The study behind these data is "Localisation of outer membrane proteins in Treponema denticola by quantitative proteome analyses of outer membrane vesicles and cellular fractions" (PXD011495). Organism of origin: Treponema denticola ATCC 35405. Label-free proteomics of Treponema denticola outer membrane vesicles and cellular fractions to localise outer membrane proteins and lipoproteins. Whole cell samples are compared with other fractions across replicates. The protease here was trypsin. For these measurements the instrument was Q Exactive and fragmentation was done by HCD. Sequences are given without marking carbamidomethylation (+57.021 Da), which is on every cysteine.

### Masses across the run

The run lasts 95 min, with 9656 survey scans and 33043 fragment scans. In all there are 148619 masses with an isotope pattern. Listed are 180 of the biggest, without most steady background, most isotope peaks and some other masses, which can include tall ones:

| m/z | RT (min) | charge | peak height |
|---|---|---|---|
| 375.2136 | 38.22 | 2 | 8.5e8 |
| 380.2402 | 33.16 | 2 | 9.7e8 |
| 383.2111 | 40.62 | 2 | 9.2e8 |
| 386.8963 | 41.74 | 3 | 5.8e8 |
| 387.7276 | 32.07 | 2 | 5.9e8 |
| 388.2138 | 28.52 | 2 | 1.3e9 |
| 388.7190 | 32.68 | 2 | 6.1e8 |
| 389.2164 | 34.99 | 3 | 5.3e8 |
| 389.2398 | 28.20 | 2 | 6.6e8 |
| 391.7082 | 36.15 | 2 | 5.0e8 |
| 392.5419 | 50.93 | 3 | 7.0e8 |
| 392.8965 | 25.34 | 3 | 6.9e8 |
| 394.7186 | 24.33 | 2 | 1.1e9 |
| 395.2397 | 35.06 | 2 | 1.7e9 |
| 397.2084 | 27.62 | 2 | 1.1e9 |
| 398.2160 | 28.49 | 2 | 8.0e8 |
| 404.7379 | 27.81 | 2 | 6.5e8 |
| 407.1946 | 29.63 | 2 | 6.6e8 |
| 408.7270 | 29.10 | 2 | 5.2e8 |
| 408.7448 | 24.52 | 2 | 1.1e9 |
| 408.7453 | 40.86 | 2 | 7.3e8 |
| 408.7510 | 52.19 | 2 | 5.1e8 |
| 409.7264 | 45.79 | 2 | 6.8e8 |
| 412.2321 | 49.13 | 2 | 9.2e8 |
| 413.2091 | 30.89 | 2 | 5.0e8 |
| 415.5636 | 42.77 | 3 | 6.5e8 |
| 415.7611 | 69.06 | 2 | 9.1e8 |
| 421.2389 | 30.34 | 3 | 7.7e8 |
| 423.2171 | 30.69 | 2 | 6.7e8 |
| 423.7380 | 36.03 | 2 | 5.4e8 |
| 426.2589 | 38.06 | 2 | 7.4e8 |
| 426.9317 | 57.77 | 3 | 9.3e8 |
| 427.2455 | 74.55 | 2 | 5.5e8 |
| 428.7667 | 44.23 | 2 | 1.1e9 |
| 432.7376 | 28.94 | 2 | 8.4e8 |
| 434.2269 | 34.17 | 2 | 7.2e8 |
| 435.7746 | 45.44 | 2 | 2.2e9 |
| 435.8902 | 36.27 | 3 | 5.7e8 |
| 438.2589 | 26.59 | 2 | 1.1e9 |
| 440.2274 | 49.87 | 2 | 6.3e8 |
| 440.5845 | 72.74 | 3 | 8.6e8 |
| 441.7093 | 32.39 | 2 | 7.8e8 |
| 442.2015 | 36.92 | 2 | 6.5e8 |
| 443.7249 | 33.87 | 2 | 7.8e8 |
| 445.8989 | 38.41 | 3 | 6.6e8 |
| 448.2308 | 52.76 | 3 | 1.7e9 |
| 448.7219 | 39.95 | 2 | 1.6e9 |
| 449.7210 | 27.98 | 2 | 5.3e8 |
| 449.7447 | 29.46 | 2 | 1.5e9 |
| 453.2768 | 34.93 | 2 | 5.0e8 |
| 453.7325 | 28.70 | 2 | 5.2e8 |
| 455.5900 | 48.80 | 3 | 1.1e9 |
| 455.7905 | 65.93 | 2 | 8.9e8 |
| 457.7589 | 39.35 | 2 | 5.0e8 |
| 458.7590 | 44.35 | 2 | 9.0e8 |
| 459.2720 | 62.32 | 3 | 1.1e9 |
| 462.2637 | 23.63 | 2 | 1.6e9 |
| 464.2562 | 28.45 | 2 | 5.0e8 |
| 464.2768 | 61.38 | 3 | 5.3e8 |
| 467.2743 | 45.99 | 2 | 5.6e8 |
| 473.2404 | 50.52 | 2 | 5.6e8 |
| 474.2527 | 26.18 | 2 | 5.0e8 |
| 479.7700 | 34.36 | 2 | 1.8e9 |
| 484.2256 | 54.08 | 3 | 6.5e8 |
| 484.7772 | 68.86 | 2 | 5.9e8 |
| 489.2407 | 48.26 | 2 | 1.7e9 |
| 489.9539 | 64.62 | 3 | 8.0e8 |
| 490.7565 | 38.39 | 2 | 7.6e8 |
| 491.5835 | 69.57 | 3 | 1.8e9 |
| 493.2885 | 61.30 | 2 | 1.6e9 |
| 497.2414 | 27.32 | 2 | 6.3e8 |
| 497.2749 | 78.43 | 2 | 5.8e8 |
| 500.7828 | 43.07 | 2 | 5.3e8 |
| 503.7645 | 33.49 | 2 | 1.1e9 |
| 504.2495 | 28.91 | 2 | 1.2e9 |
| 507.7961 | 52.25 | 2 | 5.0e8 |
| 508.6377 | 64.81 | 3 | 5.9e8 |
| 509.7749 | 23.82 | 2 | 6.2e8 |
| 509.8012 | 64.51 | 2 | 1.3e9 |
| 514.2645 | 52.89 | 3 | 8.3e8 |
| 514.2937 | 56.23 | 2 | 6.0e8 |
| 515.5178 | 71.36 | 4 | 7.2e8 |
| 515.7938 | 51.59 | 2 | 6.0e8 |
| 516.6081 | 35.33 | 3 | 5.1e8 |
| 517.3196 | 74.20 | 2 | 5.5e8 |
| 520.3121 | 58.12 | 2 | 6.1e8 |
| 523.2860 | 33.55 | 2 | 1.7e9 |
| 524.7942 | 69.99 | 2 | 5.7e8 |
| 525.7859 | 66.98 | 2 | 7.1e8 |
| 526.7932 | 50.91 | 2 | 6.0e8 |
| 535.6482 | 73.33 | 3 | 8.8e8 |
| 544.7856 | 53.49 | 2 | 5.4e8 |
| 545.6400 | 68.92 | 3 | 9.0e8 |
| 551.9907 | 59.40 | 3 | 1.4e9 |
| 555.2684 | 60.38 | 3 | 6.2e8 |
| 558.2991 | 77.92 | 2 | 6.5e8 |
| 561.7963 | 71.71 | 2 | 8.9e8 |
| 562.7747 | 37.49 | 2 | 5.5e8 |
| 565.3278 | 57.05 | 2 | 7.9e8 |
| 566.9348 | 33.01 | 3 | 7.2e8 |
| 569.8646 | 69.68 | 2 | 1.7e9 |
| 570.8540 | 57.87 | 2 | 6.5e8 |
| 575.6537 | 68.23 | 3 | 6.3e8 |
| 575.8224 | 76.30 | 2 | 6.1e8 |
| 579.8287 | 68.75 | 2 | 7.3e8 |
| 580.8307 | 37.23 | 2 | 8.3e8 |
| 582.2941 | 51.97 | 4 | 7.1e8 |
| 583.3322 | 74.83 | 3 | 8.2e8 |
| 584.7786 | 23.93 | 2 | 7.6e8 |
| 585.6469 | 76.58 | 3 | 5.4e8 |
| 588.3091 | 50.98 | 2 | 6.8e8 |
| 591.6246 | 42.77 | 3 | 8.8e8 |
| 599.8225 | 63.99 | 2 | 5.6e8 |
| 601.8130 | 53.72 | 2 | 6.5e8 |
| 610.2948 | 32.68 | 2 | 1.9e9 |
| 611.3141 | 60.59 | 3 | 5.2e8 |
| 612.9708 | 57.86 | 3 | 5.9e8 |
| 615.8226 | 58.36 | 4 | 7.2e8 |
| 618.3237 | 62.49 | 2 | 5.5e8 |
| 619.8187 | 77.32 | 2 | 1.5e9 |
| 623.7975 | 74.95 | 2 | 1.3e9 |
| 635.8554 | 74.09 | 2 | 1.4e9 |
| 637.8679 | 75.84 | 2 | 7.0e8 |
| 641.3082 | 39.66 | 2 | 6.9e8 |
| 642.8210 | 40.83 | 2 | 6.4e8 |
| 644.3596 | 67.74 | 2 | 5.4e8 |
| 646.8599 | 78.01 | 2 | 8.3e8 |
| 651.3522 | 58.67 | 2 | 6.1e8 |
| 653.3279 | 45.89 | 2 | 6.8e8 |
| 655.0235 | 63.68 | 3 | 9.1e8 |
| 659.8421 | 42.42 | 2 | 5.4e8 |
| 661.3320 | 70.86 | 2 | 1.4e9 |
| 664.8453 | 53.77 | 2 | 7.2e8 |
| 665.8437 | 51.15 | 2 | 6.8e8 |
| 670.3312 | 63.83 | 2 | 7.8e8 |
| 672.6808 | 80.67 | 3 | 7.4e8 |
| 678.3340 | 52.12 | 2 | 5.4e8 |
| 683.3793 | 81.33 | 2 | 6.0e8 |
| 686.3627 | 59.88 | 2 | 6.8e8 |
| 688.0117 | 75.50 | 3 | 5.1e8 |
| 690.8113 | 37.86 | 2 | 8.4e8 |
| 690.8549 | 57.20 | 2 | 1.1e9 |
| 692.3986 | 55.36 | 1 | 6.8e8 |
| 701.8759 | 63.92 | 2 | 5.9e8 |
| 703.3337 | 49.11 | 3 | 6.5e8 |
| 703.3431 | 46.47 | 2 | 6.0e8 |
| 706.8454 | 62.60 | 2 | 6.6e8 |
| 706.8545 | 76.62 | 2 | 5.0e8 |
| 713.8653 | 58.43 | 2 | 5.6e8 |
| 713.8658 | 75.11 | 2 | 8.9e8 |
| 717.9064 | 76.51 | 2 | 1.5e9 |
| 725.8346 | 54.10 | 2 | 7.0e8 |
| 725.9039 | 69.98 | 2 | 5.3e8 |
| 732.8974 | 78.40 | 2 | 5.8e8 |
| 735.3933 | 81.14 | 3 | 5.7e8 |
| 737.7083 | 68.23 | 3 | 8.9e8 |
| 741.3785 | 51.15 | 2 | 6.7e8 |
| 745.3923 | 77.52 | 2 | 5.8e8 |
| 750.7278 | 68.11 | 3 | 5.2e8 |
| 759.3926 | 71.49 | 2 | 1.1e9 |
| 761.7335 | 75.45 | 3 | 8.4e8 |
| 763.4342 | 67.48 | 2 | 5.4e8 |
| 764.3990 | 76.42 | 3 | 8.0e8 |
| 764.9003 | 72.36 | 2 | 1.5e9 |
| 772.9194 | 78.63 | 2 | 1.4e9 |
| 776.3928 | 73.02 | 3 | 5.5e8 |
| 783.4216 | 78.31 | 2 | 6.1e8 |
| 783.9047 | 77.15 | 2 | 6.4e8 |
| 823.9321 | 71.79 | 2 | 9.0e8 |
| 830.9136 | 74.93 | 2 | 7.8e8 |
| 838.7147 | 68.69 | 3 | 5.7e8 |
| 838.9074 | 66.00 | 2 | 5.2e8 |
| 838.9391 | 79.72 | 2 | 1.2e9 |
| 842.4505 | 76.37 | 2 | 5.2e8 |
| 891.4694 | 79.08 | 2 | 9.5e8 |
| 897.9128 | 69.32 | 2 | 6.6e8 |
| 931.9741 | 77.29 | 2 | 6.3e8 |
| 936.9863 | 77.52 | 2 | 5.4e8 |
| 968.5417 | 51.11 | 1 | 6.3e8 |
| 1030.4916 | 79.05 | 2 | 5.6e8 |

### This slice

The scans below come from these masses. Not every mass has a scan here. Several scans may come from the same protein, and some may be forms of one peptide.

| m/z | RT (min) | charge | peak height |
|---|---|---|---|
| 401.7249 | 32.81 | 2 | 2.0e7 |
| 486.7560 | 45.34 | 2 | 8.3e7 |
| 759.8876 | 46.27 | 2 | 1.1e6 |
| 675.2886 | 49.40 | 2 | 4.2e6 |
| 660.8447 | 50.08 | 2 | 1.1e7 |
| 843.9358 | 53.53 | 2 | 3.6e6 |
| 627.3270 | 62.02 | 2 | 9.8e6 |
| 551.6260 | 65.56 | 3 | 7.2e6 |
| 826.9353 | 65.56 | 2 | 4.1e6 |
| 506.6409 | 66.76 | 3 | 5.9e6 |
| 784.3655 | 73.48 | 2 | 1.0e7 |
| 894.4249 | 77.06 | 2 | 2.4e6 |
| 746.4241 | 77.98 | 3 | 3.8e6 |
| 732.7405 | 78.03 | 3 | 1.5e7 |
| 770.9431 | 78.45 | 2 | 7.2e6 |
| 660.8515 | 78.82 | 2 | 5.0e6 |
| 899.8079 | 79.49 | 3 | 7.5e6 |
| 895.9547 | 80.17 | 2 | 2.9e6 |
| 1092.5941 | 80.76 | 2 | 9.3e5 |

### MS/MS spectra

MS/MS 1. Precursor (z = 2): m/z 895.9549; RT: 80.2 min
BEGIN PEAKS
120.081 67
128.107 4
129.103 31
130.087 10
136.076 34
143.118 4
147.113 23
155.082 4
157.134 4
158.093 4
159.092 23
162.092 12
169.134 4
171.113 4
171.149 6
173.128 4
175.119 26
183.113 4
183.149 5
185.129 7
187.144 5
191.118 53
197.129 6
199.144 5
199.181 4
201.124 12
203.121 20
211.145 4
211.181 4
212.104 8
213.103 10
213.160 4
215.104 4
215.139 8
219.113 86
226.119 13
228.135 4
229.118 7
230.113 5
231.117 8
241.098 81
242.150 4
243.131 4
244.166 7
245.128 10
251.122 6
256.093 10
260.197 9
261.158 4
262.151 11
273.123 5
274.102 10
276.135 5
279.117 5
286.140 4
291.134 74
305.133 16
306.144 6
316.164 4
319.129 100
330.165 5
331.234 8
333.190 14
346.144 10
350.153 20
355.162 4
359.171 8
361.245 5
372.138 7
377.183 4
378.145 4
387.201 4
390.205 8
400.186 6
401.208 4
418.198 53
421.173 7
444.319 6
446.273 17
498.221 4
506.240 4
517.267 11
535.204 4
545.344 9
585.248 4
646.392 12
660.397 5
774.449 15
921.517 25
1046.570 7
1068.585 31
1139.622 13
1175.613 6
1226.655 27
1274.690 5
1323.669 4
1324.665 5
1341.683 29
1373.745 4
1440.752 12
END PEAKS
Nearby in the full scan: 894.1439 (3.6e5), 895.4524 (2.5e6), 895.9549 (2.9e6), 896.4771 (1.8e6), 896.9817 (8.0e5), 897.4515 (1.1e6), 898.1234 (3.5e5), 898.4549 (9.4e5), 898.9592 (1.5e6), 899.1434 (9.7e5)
Annotation:
y1 175.119
y2 262.151
y3 333.190
y4 446.273
y5 545.344
y6 646.392
y7 774.449
y8 921.517
y9 1068.585
y10 1139.622
y11 1226.655
y12 1341.683
y13 1440.752
b2 219.113
b3 350.153
y1-NH3 158.093
y2-NH3 245.128
y3-NH3 316.164
y12-H2O 1323.669
y12-NH3 1324.665
a2 191.118
DSA-H2O internal 256.093
DSA internal 274.102
SAF internal 306.144
MVD internal 346.144
FQT-H2O internal 359.171
FQT internal 377.183
DSAF internal 421.173
imm(F) 120.081
Putative peptide: AFMVDSAFFQTVLASR via the M+1 peak, probability 0.99

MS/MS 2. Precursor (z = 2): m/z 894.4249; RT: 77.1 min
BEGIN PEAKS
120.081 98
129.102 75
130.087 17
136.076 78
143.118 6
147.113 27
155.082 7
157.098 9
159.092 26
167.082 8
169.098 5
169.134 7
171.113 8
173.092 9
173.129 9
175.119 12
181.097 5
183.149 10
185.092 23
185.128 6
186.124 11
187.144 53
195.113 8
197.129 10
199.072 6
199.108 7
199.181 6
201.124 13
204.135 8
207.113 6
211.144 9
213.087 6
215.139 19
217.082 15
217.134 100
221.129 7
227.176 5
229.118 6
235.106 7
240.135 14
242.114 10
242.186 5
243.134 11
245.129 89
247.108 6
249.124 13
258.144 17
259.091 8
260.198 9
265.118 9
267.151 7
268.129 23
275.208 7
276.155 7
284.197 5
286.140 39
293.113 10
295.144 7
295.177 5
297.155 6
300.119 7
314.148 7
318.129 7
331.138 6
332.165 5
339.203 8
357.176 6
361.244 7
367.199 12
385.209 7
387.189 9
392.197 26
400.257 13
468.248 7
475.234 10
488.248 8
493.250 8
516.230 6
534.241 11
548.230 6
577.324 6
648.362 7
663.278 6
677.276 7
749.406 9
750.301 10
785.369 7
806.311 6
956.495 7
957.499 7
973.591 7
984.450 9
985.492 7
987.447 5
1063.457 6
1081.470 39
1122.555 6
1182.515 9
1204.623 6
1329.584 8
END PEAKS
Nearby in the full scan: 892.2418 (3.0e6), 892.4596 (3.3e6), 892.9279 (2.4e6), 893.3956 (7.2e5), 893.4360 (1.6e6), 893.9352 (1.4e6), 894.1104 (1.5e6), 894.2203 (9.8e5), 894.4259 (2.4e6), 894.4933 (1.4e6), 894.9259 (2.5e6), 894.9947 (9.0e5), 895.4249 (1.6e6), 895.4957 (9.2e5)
Annotation:
y1 147.113
y2 276.155
y4 534.241
y5 663.278
y9 1081.470
y10 1182.515
y11 1329.584
b2 215.139
y1-H2O 129.102
y1-NH3 130.087
y2-H2O 258.144
y3-H2O 387.189
y4-H2O 516.230
y9-H2O 1063.457
b2-H2O 197.129
a2 187.144
a3 284.197
TPS-H2O internal 268.129
TPS internal 286.140
PFF internal 392.197
PSFSEE internal 677.276
imm(F) 120.081
Putative peptide: TIPFFTPSFSEEEEK, probability 0.99

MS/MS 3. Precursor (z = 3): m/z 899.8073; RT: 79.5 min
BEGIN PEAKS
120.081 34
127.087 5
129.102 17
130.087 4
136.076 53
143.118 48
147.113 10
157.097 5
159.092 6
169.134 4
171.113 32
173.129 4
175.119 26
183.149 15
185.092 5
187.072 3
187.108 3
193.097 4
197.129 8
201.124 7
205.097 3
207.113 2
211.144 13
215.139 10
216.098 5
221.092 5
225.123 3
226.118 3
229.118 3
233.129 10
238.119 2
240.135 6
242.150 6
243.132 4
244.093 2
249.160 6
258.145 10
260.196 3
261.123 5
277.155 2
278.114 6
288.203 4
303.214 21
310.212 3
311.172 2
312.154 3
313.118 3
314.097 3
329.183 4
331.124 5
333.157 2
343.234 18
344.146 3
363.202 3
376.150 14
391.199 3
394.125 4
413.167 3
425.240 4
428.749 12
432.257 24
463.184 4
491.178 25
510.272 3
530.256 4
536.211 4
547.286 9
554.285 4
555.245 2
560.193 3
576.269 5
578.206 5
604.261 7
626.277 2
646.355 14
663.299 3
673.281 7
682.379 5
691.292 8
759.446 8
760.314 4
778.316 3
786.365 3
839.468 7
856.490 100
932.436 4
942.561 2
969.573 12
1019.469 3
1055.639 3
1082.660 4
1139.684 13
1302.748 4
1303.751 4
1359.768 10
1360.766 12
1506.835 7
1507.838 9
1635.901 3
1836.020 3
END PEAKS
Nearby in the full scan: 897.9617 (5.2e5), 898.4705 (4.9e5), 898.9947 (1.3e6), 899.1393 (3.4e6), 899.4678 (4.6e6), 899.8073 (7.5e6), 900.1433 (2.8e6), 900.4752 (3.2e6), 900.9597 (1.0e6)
Annotation:
y1 175.119
y2 303.214
y3 432.257
y4 547.286
y5 646.355
y7 856.490
y7^2+ 428.749
y8 969.573
y9 1082.660
y10 1139.684
y11 1302.748
y12 1359.768
y13 1506.835
b2 171.113
b3 258.145
y4-NH3 530.256
y7-NH3 839.468
b3-H2O 240.135
a2 143.118
SP-CO internal 157.097
LS-CO internal 173.129
IP-CO internal 183.149
SP internal 185.092
VS internal 187.108
GY-CO internal 193.097
LS internal 201.124
FG internal 205.097
IP internal 211.144
GY internal 221.092
DL internal 229.118
PY-CO internal 233.129
LQ internal 242.150
PY internal 261.123
GYG internal 278.114
PLV internal 310.212
SLQ-H2O internal 311.172
SLQ internal 329.183
QFG internal 333.157
DDL internal 344.146
PYD internal 376.150
GYGL internal 391.199
YDD internal 394.125
PLVD internal 425.240
SPYD internal 463.184
PYDD internal 491.178
PLVDE internal 554.285
PYDDL internal 604.261
PLVDEK internal 682.379
PYDDLS internal 691.292
imm(F) 120.081
imm(Y) 136.076
y11 iso1 1303.751
y12 iso1 1360.766
y13 iso1 1507.838
Putative peptide: AVSPYDDLSLQFGYGLIPLVDEKR via the M+2 peak, probability 0.98

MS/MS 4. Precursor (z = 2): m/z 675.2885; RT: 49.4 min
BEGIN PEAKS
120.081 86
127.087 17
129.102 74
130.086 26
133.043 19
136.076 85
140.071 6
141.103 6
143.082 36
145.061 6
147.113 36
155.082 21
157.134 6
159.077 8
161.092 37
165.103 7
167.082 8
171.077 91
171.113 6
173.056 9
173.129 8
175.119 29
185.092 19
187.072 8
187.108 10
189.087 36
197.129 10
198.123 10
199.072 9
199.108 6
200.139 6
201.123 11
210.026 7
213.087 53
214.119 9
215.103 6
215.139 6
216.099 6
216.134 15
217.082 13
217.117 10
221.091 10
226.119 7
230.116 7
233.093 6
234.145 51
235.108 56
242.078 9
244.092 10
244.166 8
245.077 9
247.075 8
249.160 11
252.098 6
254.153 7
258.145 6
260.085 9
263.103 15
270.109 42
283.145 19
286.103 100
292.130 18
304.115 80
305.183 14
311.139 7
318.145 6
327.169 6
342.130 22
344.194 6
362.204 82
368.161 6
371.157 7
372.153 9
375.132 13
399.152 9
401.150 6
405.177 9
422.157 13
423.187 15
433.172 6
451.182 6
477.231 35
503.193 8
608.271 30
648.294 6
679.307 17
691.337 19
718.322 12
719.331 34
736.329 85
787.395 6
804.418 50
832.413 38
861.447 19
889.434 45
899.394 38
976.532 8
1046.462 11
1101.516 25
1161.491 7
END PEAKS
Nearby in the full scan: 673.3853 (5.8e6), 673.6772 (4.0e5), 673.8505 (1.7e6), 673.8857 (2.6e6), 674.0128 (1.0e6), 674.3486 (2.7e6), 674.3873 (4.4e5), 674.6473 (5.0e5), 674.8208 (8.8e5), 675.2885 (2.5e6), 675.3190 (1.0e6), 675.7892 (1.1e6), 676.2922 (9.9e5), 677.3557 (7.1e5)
Annotation:
y1 147.113
y2 234.145
y3 305.183
y4 362.204
y5 477.231
y6 608.271
y7 679.307
y8 736.329
y9 899.394
y10 1046.462
y11 1161.491
b2 189.087
b3 304.115
b4 451.182
y1-H2O 129.102
y1-NH3 130.086
y2-H2O 216.134
y2-NH3 217.117
y4-H2O 344.194
y8-H2O 718.322
b2-H2O 171.077
b3-H2O 286.103
b4-H2O 433.172
a2 161.092
a4 423.187
DG-CO internal 145.061
AS internal 159.077
DG internal 173.056
TD-H2O internal 199.072
GAS internal 216.099
TD internal 217.082
YG internal 221.091
DF-CO internal 235.108
DGA internal 244.092
MD internal 247.075
DF internal 263.103
FY-CO internal 283.145
YGA internal 292.130
FY internal 311.139
FYG internal 368.161
GAMD internal 375.132
imm(F) 120.081
imm(Y) 136.076
Putative peptide: STDFYGAMDGASK, probability 0.99

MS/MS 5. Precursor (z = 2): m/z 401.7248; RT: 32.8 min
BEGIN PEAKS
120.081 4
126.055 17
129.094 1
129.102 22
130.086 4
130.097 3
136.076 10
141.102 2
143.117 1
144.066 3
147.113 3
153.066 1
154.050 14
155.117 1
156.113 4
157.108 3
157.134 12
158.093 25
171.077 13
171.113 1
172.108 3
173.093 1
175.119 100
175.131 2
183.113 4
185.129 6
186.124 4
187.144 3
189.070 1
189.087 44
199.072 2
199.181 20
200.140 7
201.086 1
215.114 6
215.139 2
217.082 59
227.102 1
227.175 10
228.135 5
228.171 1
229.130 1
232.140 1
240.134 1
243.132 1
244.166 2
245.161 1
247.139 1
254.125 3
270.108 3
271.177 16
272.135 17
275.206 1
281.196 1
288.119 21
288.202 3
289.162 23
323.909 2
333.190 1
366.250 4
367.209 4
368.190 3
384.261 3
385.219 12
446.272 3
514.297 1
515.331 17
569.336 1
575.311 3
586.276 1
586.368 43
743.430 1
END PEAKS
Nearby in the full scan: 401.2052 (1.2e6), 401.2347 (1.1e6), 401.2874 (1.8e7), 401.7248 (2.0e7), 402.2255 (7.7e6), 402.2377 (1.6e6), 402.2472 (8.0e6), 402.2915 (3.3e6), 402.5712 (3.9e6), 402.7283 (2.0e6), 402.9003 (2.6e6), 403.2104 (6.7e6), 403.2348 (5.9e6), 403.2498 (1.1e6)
Annotation:
y1 175.119
y2 232.140
y3 289.162
y5 515.331
y6 586.368
b2 217.082
b3 288.119
y1-H2O 157.108
y1-NH3 158.093
y2-NH3 215.114
y3-NH3 272.135
y4-NH3 385.219
y6-NH3 569.336
b2-H2O 199.072
b3-H2O 270.108
a2 189.087
LG-CO internal 143.117
AI-CO internal 157.134
LG internal 171.113
EA-CO internal 173.093
AI internal 185.129
IL-CO internal 199.181
EA internal 201.086
IL internal 227.175
LGG internal 228.135
Putative peptide: SEAILGGR, probability 0.95

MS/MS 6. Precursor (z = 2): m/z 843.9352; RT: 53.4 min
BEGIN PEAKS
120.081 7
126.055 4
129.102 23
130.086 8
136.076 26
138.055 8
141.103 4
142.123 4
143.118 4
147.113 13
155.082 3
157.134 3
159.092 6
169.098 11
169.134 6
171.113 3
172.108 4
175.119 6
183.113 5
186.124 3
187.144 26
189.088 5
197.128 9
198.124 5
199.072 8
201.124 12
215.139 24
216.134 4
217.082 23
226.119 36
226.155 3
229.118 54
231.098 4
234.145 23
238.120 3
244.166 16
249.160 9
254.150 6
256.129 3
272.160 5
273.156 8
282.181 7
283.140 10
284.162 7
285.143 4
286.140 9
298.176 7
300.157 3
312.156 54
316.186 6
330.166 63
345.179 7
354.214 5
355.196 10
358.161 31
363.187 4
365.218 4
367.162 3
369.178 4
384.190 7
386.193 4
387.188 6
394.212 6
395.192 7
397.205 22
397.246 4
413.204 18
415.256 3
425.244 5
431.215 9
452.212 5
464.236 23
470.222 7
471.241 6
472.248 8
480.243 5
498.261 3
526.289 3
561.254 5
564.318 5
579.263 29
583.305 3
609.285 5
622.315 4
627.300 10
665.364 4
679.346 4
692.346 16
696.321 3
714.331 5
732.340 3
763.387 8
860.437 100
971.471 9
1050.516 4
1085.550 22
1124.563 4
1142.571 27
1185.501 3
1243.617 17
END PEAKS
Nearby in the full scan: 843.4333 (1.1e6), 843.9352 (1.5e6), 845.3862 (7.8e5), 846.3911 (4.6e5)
Annotation:
y1 147.113
y2 234.145
y3 363.187
y4 464.236
y5 579.263
y6 692.346
y7 763.387
y8 860.437
y10 1085.550
y11 1142.571
y12 1243.617
y12^2+ 622.315
b2 229.118
b3 330.166
y1-H2O 129.102
y1-NH3 130.086
y2-H2O 216.134
y3-H2O 345.179
y5-H2O 561.254
y9-NH3 971.471
y11-H2O 1124.563
b3-H2O 312.156
b4-H2O 425.244
b5-H2O 526.289
b6-H2O 583.305
a2 201.124
PA-CO internal 141.103
GP internal 155.082
PA internal 169.098
TL-CO internal 187.144
DT-CO internal 189.088
TL-H2O internal 197.128
PQ-CO internal 198.124
DT-H2O internal 199.072
TL internal 215.139
DT internal 217.082
PQ internal 226.119
TE internal 231.098
TGP-H2O internal 238.120
LTG-H2O internal 254.150
TGP internal 256.129
LTG internal 272.160
PAI internal 282.181
GPQ internal 283.140
TLT-H2O internal 298.176
AID internal 300.157
TLT internal 316.186
TGPQ internal 384.190
PQPA internal 394.212
DTLT internal 431.215
PAIDTE internal 627.300
Putative peptide: IDTLTGPQPAIDTESK via the M+1 peak, probability 0.99

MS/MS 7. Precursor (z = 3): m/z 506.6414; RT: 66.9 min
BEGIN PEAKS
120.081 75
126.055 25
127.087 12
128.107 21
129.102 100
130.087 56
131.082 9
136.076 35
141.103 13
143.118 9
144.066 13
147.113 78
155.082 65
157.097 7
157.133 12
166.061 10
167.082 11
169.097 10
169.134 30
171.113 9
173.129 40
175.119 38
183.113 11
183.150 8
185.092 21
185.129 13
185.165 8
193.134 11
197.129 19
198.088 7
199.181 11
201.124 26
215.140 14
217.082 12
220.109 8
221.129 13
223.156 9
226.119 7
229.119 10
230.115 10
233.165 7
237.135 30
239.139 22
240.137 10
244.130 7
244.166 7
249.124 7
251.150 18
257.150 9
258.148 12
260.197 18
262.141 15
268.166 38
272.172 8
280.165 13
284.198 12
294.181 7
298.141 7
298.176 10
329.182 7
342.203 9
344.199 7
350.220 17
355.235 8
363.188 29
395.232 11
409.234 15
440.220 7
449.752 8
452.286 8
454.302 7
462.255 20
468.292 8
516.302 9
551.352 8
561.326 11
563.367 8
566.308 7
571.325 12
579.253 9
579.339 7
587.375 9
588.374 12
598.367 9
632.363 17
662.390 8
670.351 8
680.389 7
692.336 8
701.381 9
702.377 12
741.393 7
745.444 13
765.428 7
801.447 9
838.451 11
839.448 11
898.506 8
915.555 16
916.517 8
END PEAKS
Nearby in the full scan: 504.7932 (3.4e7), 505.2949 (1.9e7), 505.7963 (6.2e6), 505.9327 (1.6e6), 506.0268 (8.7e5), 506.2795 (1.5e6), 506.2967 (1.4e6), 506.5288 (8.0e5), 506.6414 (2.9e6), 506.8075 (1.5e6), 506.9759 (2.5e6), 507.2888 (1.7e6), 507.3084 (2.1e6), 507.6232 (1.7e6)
Annotation:
y1 147.113
y2 260.197
y4^2+ 244.166
y5 588.374
y12^2+ 662.390
b4 395.232
b6 579.339
b7 680.389
b8^2+ 409.234
b10^2+ 516.302
y1-H2O 129.102
y1-NH3 130.087
b11-H2O^2+ 571.325
Putative peptide: PPSIIATHLTQVIK, probability 0.99

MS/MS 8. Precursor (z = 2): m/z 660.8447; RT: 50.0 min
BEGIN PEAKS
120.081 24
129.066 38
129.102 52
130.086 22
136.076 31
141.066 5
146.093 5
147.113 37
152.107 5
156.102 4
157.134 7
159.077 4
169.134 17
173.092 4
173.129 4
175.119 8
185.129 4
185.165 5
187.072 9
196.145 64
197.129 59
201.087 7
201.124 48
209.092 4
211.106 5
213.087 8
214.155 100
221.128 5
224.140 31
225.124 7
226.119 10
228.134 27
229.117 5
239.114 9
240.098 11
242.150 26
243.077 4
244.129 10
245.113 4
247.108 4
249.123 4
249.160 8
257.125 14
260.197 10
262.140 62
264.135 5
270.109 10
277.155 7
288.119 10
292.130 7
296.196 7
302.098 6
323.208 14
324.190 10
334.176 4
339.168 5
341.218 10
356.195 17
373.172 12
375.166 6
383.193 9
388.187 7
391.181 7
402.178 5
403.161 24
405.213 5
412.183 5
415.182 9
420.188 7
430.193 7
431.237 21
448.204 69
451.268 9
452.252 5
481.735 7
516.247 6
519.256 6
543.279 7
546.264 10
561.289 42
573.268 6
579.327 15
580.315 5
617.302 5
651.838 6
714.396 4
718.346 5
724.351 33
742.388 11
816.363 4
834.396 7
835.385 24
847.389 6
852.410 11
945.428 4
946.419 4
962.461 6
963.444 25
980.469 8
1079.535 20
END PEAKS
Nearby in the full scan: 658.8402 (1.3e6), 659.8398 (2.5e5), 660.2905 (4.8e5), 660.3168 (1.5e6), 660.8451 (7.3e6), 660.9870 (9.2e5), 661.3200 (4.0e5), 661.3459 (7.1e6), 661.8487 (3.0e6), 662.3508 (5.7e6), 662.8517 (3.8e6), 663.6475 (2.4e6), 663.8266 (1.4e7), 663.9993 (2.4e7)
Annotation:
y1 147.113
y2 262.140
y3 391.181
y4 448.204
y5 561.289
y6 724.351
y7 852.410
y8 980.469
y9 1079.535
b2 242.150
b3 341.218
y1-H2O 129.102
y1-NH3 130.086
y2-H2O 244.129
y2-NH3 245.113
y3-H2O 373.172
y4-H2O 430.193
y5-H2O 543.279
y7-H2O 834.396
y7-NH3 835.385
y8-H2O 962.461
y8-NH3 963.444
y8-H2O^2+ 481.735
b2-H2O 224.140
b2-NH3 225.124
b3-H2O 323.208
b3-NH3 324.190
b4-H2O 451.268
b4-NH3 452.252
b5-H2O 579.327
b5-NH3 580.315
b6-H2O 742.388
a2 214.155
p-H2O^2+ 651.838
GE-CO internal 159.077
GE internal 187.072
VQ internal 228.134
YL-CO internal 249.160
QQ internal 257.125
QY-CO internal 264.135
YL internal 277.155
QY internal 292.130
GED internal 302.098
YLG internal 334.176
VQQ internal 356.195
QYL internal 405.213
LGED internal 415.182
QQY internal 420.188
VQQY internal 519.256
imm(Y) 136.076
Putative peptide: QIVQQYLGEDK, probability 0.99

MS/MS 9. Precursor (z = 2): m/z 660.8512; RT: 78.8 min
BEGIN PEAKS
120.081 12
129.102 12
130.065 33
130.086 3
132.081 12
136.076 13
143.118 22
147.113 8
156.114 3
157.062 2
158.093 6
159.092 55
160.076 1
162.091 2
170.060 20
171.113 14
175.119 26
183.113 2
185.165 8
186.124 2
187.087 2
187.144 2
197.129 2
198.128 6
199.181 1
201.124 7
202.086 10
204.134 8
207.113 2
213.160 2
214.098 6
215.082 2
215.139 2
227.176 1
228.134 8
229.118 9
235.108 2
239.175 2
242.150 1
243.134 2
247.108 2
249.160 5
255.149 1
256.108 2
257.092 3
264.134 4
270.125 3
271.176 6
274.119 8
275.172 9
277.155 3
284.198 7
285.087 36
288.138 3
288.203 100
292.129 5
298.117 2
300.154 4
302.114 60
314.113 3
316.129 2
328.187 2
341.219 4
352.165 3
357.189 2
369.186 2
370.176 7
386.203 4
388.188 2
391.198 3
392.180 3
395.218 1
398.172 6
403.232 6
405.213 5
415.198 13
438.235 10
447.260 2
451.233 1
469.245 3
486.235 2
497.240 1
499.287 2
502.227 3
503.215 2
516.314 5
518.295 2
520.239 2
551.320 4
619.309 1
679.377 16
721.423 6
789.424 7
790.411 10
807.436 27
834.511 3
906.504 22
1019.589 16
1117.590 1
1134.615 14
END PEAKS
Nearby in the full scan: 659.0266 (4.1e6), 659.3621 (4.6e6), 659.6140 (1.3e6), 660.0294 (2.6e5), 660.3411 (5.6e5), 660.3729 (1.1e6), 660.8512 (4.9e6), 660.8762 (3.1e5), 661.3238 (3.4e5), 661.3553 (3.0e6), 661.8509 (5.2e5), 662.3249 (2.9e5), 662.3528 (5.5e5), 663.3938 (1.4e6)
Annotation:
y1 175.119
y2 288.203
y3 403.232
y4 516.314
y5 679.377
y6 807.436
y7 906.504
y8 1019.589
y9 1134.615
b2 302.114
b3 415.198
y1-NH3 158.093
y2-NH3 271.176
y3-NH3 386.203
y4-NH3 499.287
y6-H2O 789.424
y6-NH3 790.411
y6-H2O^2+ 395.218
y9-NH3 1117.590
a2 274.119
LV-CO internal 185.165
DL-CO internal 201.124
LV internal 213.160
VQ internal 228.134
DL internal 229.118
YI-CO internal 249.160
QY-CO internal 264.134
YI internal 277.155
QY internal 292.129
DLV internal 328.187
LVQ internal 341.219
VQY internal 391.198
YID internal 392.180
QYI internal 405.213
QYID internal 520.239
imm(Y) 136.076
imm(W) 159.092
Putative peptide: WDLVQYIDLR, probability 0.99

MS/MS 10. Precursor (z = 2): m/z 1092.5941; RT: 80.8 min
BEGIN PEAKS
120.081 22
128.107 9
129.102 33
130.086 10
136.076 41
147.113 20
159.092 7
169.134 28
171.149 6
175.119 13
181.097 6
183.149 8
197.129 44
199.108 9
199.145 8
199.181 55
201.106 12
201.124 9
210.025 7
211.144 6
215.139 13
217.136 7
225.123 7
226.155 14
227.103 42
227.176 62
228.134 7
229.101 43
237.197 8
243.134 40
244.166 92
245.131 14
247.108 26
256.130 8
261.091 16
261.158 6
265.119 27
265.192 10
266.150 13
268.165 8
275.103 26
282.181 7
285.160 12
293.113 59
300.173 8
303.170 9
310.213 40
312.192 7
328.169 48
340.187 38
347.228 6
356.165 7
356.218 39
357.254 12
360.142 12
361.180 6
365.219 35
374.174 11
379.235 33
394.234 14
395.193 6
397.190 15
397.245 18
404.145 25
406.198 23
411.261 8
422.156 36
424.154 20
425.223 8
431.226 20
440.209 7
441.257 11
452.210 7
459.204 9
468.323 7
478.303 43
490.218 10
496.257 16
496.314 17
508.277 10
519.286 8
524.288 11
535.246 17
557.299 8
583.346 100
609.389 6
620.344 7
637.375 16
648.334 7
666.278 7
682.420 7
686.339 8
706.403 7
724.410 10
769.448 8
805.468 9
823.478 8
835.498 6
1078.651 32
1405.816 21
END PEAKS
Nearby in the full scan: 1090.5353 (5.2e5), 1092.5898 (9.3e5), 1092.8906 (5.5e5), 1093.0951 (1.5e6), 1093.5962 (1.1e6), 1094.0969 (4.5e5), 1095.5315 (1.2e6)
Annotation:
y1 147.113
y2 244.166
y3 357.254
y5 583.346
y6 682.420
y7 769.448
y10 1078.651
y13 1405.816
b2 227.176
b3 356.218
b4 519.286
y1-H2O 129.102
y1-NH3 130.086
y2-H2O 226.155
a2 199.181
PVL internal 310.213
PMV internal 328.169
PEI internal 340.187
MPM internal 360.142
PVLS internal 397.245
EYE-H2O internal 404.145
LEY internal 406.198
EYE internal 422.156
YEM internal 424.154
PMVP internal 425.223
PVLSV internal 496.314
PMVPV internal 524.288
PMVPVL internal 637.375
imm(Y) 136.076
Putative peptide: LLEYEMPMVPVLSVPEIPK, probability 0.99

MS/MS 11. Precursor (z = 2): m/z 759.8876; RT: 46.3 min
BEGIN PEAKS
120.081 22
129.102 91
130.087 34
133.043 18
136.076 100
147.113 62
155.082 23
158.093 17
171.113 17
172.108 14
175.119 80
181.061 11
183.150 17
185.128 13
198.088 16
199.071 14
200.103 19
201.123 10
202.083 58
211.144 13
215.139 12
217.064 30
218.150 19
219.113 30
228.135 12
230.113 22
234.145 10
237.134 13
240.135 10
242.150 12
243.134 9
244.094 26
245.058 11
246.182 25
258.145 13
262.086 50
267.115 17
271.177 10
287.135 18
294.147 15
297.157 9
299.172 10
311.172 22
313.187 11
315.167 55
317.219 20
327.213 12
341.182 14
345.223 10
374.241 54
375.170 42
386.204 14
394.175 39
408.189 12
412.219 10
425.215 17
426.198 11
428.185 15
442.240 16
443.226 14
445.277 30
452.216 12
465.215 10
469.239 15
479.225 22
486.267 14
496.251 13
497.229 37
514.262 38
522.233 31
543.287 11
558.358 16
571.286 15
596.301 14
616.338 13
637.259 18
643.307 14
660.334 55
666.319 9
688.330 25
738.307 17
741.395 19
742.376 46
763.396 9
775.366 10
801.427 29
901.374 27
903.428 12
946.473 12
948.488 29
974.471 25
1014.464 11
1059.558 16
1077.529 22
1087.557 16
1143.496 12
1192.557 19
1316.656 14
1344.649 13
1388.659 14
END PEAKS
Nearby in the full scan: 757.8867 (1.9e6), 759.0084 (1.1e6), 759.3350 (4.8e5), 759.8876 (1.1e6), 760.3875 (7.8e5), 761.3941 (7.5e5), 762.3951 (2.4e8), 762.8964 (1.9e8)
Annotation:
y1 175.119
y5 616.338
y7 801.427
y8 948.488
y9 1077.529
y10 1192.557
b2 171.113
b3 327.213
b4 442.240
b5 571.286
b7 775.366
b8 903.428
b8^2+ 452.216
b9 974.471
b10 1087.557
b12 1344.649
y1-NH3 158.093
y2-NH3 287.135
y11-NH3^2+ 666.319
y12-NH3 1388.659
b4-NH3 425.215
b9-NH3^2+ 479.225
a5 543.287
a9 946.473
a10 1059.558
a12 1316.656
QAL internal 313.187
imm(F) 120.081
Putative peptide: IGRDEFGQALQER, probability 0.99

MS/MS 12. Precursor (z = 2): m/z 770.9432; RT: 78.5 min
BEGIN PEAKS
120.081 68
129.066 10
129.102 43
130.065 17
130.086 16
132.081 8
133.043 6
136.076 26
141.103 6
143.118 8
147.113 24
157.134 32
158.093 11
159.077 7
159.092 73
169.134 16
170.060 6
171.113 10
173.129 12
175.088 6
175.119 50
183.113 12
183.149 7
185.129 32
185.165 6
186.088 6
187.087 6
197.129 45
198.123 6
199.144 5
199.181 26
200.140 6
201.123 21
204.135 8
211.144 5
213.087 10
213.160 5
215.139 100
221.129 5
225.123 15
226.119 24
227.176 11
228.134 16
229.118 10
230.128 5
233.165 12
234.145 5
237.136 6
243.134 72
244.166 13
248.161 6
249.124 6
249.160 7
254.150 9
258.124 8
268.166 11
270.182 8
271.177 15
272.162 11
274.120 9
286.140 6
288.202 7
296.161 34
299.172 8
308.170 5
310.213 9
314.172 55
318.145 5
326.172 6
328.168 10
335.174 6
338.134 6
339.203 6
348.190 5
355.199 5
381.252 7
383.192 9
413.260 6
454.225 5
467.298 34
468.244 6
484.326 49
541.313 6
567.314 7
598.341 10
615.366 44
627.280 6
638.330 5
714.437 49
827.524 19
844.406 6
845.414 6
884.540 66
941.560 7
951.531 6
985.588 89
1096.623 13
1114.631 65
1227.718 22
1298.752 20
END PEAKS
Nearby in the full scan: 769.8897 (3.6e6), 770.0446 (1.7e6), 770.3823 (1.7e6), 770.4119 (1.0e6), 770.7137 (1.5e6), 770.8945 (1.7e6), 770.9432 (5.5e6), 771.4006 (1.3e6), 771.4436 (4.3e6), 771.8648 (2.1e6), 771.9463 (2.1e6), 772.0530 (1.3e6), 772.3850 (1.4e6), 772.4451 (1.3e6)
Annotation:
y1 175.119
y2 288.202
y4 484.326
y5 615.366
y6 714.437
y7 827.524
y8 884.540
y9 985.588
y10 1114.631
y11 1227.718
y12 1298.752
b2 243.134
b3 314.172
y1-NH3 158.093
y2-NH3 271.177
y4-NH3 467.298
y5-NH3 598.341
y10-H2O 1096.623
b2-H2O 225.123
b3-H2O 296.161
a2 215.139
GL-CO internal 143.118
IA-CO internal 157.134
TG internal 159.077
PV-CO internal 169.134
GL internal 171.113
IA internal 185.129
LV-CO internal 185.165
PV internal 197.129
LV internal 213.160
TGL-H2O internal 254.150
GLV internal 270.182
TGL internal 272.162
PVI internal 310.213
VMP internal 328.168
Putative peptide: EIALETGLVMPVIR, probability 0.99

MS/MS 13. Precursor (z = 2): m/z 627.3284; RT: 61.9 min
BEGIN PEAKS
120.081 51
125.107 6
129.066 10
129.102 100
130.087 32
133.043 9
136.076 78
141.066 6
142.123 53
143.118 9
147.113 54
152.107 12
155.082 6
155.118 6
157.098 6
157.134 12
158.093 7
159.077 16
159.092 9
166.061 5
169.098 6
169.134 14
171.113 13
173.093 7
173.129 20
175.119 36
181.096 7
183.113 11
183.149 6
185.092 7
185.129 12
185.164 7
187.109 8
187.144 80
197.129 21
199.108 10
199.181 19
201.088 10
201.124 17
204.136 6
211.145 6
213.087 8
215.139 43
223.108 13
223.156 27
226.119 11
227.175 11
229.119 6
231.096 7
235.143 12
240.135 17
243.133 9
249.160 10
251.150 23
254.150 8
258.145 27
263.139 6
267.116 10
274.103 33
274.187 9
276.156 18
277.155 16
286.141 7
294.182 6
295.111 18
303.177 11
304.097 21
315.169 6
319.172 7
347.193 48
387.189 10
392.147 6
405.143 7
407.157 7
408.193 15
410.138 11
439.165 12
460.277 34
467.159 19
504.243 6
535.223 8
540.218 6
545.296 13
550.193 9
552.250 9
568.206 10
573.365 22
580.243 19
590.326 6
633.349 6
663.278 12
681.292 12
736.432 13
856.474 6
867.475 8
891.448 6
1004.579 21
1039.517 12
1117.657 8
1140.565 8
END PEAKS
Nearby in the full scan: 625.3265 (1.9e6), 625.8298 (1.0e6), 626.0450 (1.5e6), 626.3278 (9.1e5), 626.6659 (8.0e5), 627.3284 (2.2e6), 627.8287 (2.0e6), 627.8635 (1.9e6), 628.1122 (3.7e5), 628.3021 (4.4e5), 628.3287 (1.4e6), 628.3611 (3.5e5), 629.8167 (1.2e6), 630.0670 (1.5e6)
Annotation:
y1 147.113
y2 276.156
y3 347.193
y4 460.277
y5 573.365
y6 736.432
y7 867.475
y9 1039.517
y10 1140.565
b2 215.139
b4 387.189
b6 681.292
y1-H2O 129.102
y1-NH3 130.087
y2-H2O 258.145
b2-H2O 197.129
b3-H2O 254.150
b6-H2O 663.278
a2 187.144
TGD internal 274.103
GDM internal 304.097
TGDM internal 405.143
DMY internal 410.138
GDMY internal 467.159
imm(Y) 136.076
Putative peptide: ITGDMYLIAEK, probability 0.99

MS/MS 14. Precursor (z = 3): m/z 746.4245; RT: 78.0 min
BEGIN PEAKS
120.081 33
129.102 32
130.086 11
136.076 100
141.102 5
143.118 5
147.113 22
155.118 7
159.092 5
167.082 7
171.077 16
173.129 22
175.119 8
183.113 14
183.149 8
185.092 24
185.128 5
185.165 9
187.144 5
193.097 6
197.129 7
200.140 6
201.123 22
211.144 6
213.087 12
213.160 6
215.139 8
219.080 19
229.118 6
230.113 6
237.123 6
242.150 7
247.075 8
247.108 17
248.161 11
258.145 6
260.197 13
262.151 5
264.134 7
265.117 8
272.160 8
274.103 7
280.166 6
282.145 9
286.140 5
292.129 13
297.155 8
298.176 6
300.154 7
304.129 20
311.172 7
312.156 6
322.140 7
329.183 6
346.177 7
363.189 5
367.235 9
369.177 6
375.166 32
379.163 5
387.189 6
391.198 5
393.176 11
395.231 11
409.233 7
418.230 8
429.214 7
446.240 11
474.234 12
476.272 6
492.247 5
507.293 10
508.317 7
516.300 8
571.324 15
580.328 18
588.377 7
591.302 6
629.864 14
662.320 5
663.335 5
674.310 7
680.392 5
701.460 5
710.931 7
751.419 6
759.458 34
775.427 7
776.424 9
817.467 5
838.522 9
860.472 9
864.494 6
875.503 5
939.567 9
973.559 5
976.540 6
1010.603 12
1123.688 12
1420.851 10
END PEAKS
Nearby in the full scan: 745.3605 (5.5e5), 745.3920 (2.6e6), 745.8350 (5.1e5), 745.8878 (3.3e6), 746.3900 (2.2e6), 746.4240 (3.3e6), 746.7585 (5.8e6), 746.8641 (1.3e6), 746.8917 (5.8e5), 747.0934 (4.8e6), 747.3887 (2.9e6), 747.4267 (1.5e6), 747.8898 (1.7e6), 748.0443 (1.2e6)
Against scan 7, this peptide measures about 719.35 Da heavier. Recurring here: scan 7's y1, y2 and y5.
Annotation:
y1 147.113
y2 260.197
y5 588.377
y6 701.460
y7 838.522
y8 939.567
y9 1010.603
y10 1123.688
y13 1420.851
y13^2+ 710.931
y14^2+ 759.458
y18^2+ 973.559
b3 292.129
b4 393.176
b5 492.247
y1-H2O 129.102
y1-NH3 130.086
b4-H2O 375.166
b5-H2O 474.234
a3 264.134
PSI-H2O internal 280.166
PPS internal 282.145
PSI internal 298.176
GYT-H2O internal 304.129
TQV-H2O internal 311.172
GYT internal 322.140
TQV internal 329.183
PPSI internal 395.231
PPSII internal 508.317
imm(Y) 136.076
Putative peptide: AGYTVIDPPSIIATHLTQVIK, probability 0.99

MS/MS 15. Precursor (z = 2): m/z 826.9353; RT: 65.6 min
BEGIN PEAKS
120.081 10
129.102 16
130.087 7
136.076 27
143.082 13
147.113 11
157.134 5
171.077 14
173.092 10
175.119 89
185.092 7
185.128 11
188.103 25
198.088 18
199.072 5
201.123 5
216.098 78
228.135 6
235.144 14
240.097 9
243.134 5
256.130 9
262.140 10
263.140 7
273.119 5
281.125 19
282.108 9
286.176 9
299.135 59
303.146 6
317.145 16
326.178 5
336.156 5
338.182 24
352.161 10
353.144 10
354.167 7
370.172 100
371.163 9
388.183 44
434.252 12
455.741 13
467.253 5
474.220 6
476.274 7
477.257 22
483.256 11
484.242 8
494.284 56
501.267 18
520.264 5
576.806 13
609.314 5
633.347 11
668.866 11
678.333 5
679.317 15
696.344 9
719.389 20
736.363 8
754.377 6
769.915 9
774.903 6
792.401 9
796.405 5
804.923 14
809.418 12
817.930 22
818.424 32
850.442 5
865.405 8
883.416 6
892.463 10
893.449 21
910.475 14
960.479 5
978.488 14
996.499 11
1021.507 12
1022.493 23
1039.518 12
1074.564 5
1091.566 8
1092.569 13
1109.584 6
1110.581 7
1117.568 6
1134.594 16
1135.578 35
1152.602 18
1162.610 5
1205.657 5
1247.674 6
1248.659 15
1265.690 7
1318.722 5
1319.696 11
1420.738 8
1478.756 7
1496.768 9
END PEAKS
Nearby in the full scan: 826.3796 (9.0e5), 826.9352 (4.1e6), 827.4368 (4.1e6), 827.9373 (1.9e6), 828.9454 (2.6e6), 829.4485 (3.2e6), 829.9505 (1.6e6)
Annotation:
y1 175.119
y3 494.284
y4 609.314
y5 696.344
y7 910.475
y7^2+ 455.741
y8 1039.518
y8^2+ 520.264
y9 1152.602
y9^2+ 576.806
y10 1265.690
y10^2+ 633.347
y11^2+ 668.866
y12^2+ 719.389
y13^2+ 769.915
b2 216.098
b3 317.145
b4 388.183
b5 501.267
b13 1478.756
y3-H2O 476.274
y3-NH3 477.257
y5-H2O 678.333
y5-NH3 679.317
y6-NH3 792.401
y7-H2O 892.463
y7-NH3 893.449
y8-H2O 1021.507
y8-NH3 1022.493
y9-H2O 1134.594
y9-NH3 1135.578
y10-H2O 1247.674
y10-NH3 1248.659
y11-H2O 1318.722
y11-NH3 1319.696
y12-NH3 1420.738
b2-H2O 198.088
b2-NH3 199.072
b3-H2O 299.135
b4-H2O 370.172
b5-H2O 483.256
b5-NH3 484.242
a2 188.103
p-H2O^2+ 817.930
p-NH3^2+ 818.424
AI-CO internal 157.134
TA internal 173.092
AI internal 185.128
IS internal 201.123
LE internal 243.134
TAI internal 286.176
imm(Y) 136.076
Putative peptide: NTTAILETISDYRR, probability 0.99

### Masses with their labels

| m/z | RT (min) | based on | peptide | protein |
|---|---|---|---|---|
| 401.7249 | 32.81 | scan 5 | SEAILGGR | ABC transporter, permease protein (Q73RC4) |
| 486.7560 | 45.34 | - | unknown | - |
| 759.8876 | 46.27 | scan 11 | IGRDEFGQALQER | Exopolysaccharide biosynthesis protein (Q73PS1) |
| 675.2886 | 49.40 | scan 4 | STDFYGAMDGASK | flhA |
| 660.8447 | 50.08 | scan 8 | QIVQQYLGEDK | flhA |
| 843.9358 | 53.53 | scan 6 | IDTLTGPQPAIDTESK via the M+1 peak | flhA |
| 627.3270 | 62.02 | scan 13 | ITGDMYLIAEK | flhA |
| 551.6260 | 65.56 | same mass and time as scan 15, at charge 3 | NTTAILETISDYRR | flhA |
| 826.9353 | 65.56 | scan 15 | NTTAILETISDYRR | flhA |
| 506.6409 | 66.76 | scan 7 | PPSIIATHLTQVIK | flhA |
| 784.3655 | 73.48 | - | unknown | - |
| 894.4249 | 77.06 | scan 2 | TIPFFTPSFSEEEEK | Exopolysaccharide biosynthesis protein (Q73PS1) |
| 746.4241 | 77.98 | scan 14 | AGYTVIDPPSIIATHLTQVIK | flhA |
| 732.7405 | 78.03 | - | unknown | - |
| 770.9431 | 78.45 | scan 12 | EIALETGLVMPVIR | flhA |
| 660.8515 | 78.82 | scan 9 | WDLVQYIDLR | ABC transporter, permease protein (Q73RC4) |
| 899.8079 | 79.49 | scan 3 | AVSPYDDLSLQFGYGLIPLVDEKR via the M+2 peak | flhA |
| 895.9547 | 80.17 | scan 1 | AFMVDSAFFQTVLASR via the M+1 peak | flhA |
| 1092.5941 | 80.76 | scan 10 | LLEYEMPMVPVLSVPEIPK | flhA |

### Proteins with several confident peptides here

- Scans 1, 3, 4, 6, 7, 8, 10, 12, 13, 14 and 15: 11 peptides of Flagellar biosynthesis protein FlhA (flhA, Q73RN3). These scans cover residues 183-195, 353-376, 390-403, 474-494, 551-575, 583-593, 597-628 and 665-683 of its 698 residues.
- Scans 2 and 11: 2 peptides of Exopolysaccharide biosynthesis protein (TDE_0725, Q73PS1). These scans cover residues 9-23 and 311-323 of its 391 residues.
- Scans 5 and 9: 2 peptides of ABC transporter, permease protein (TDE_0166, Q73RC4). These scans cover residues 94-101 and 218-227 of its 273 residues.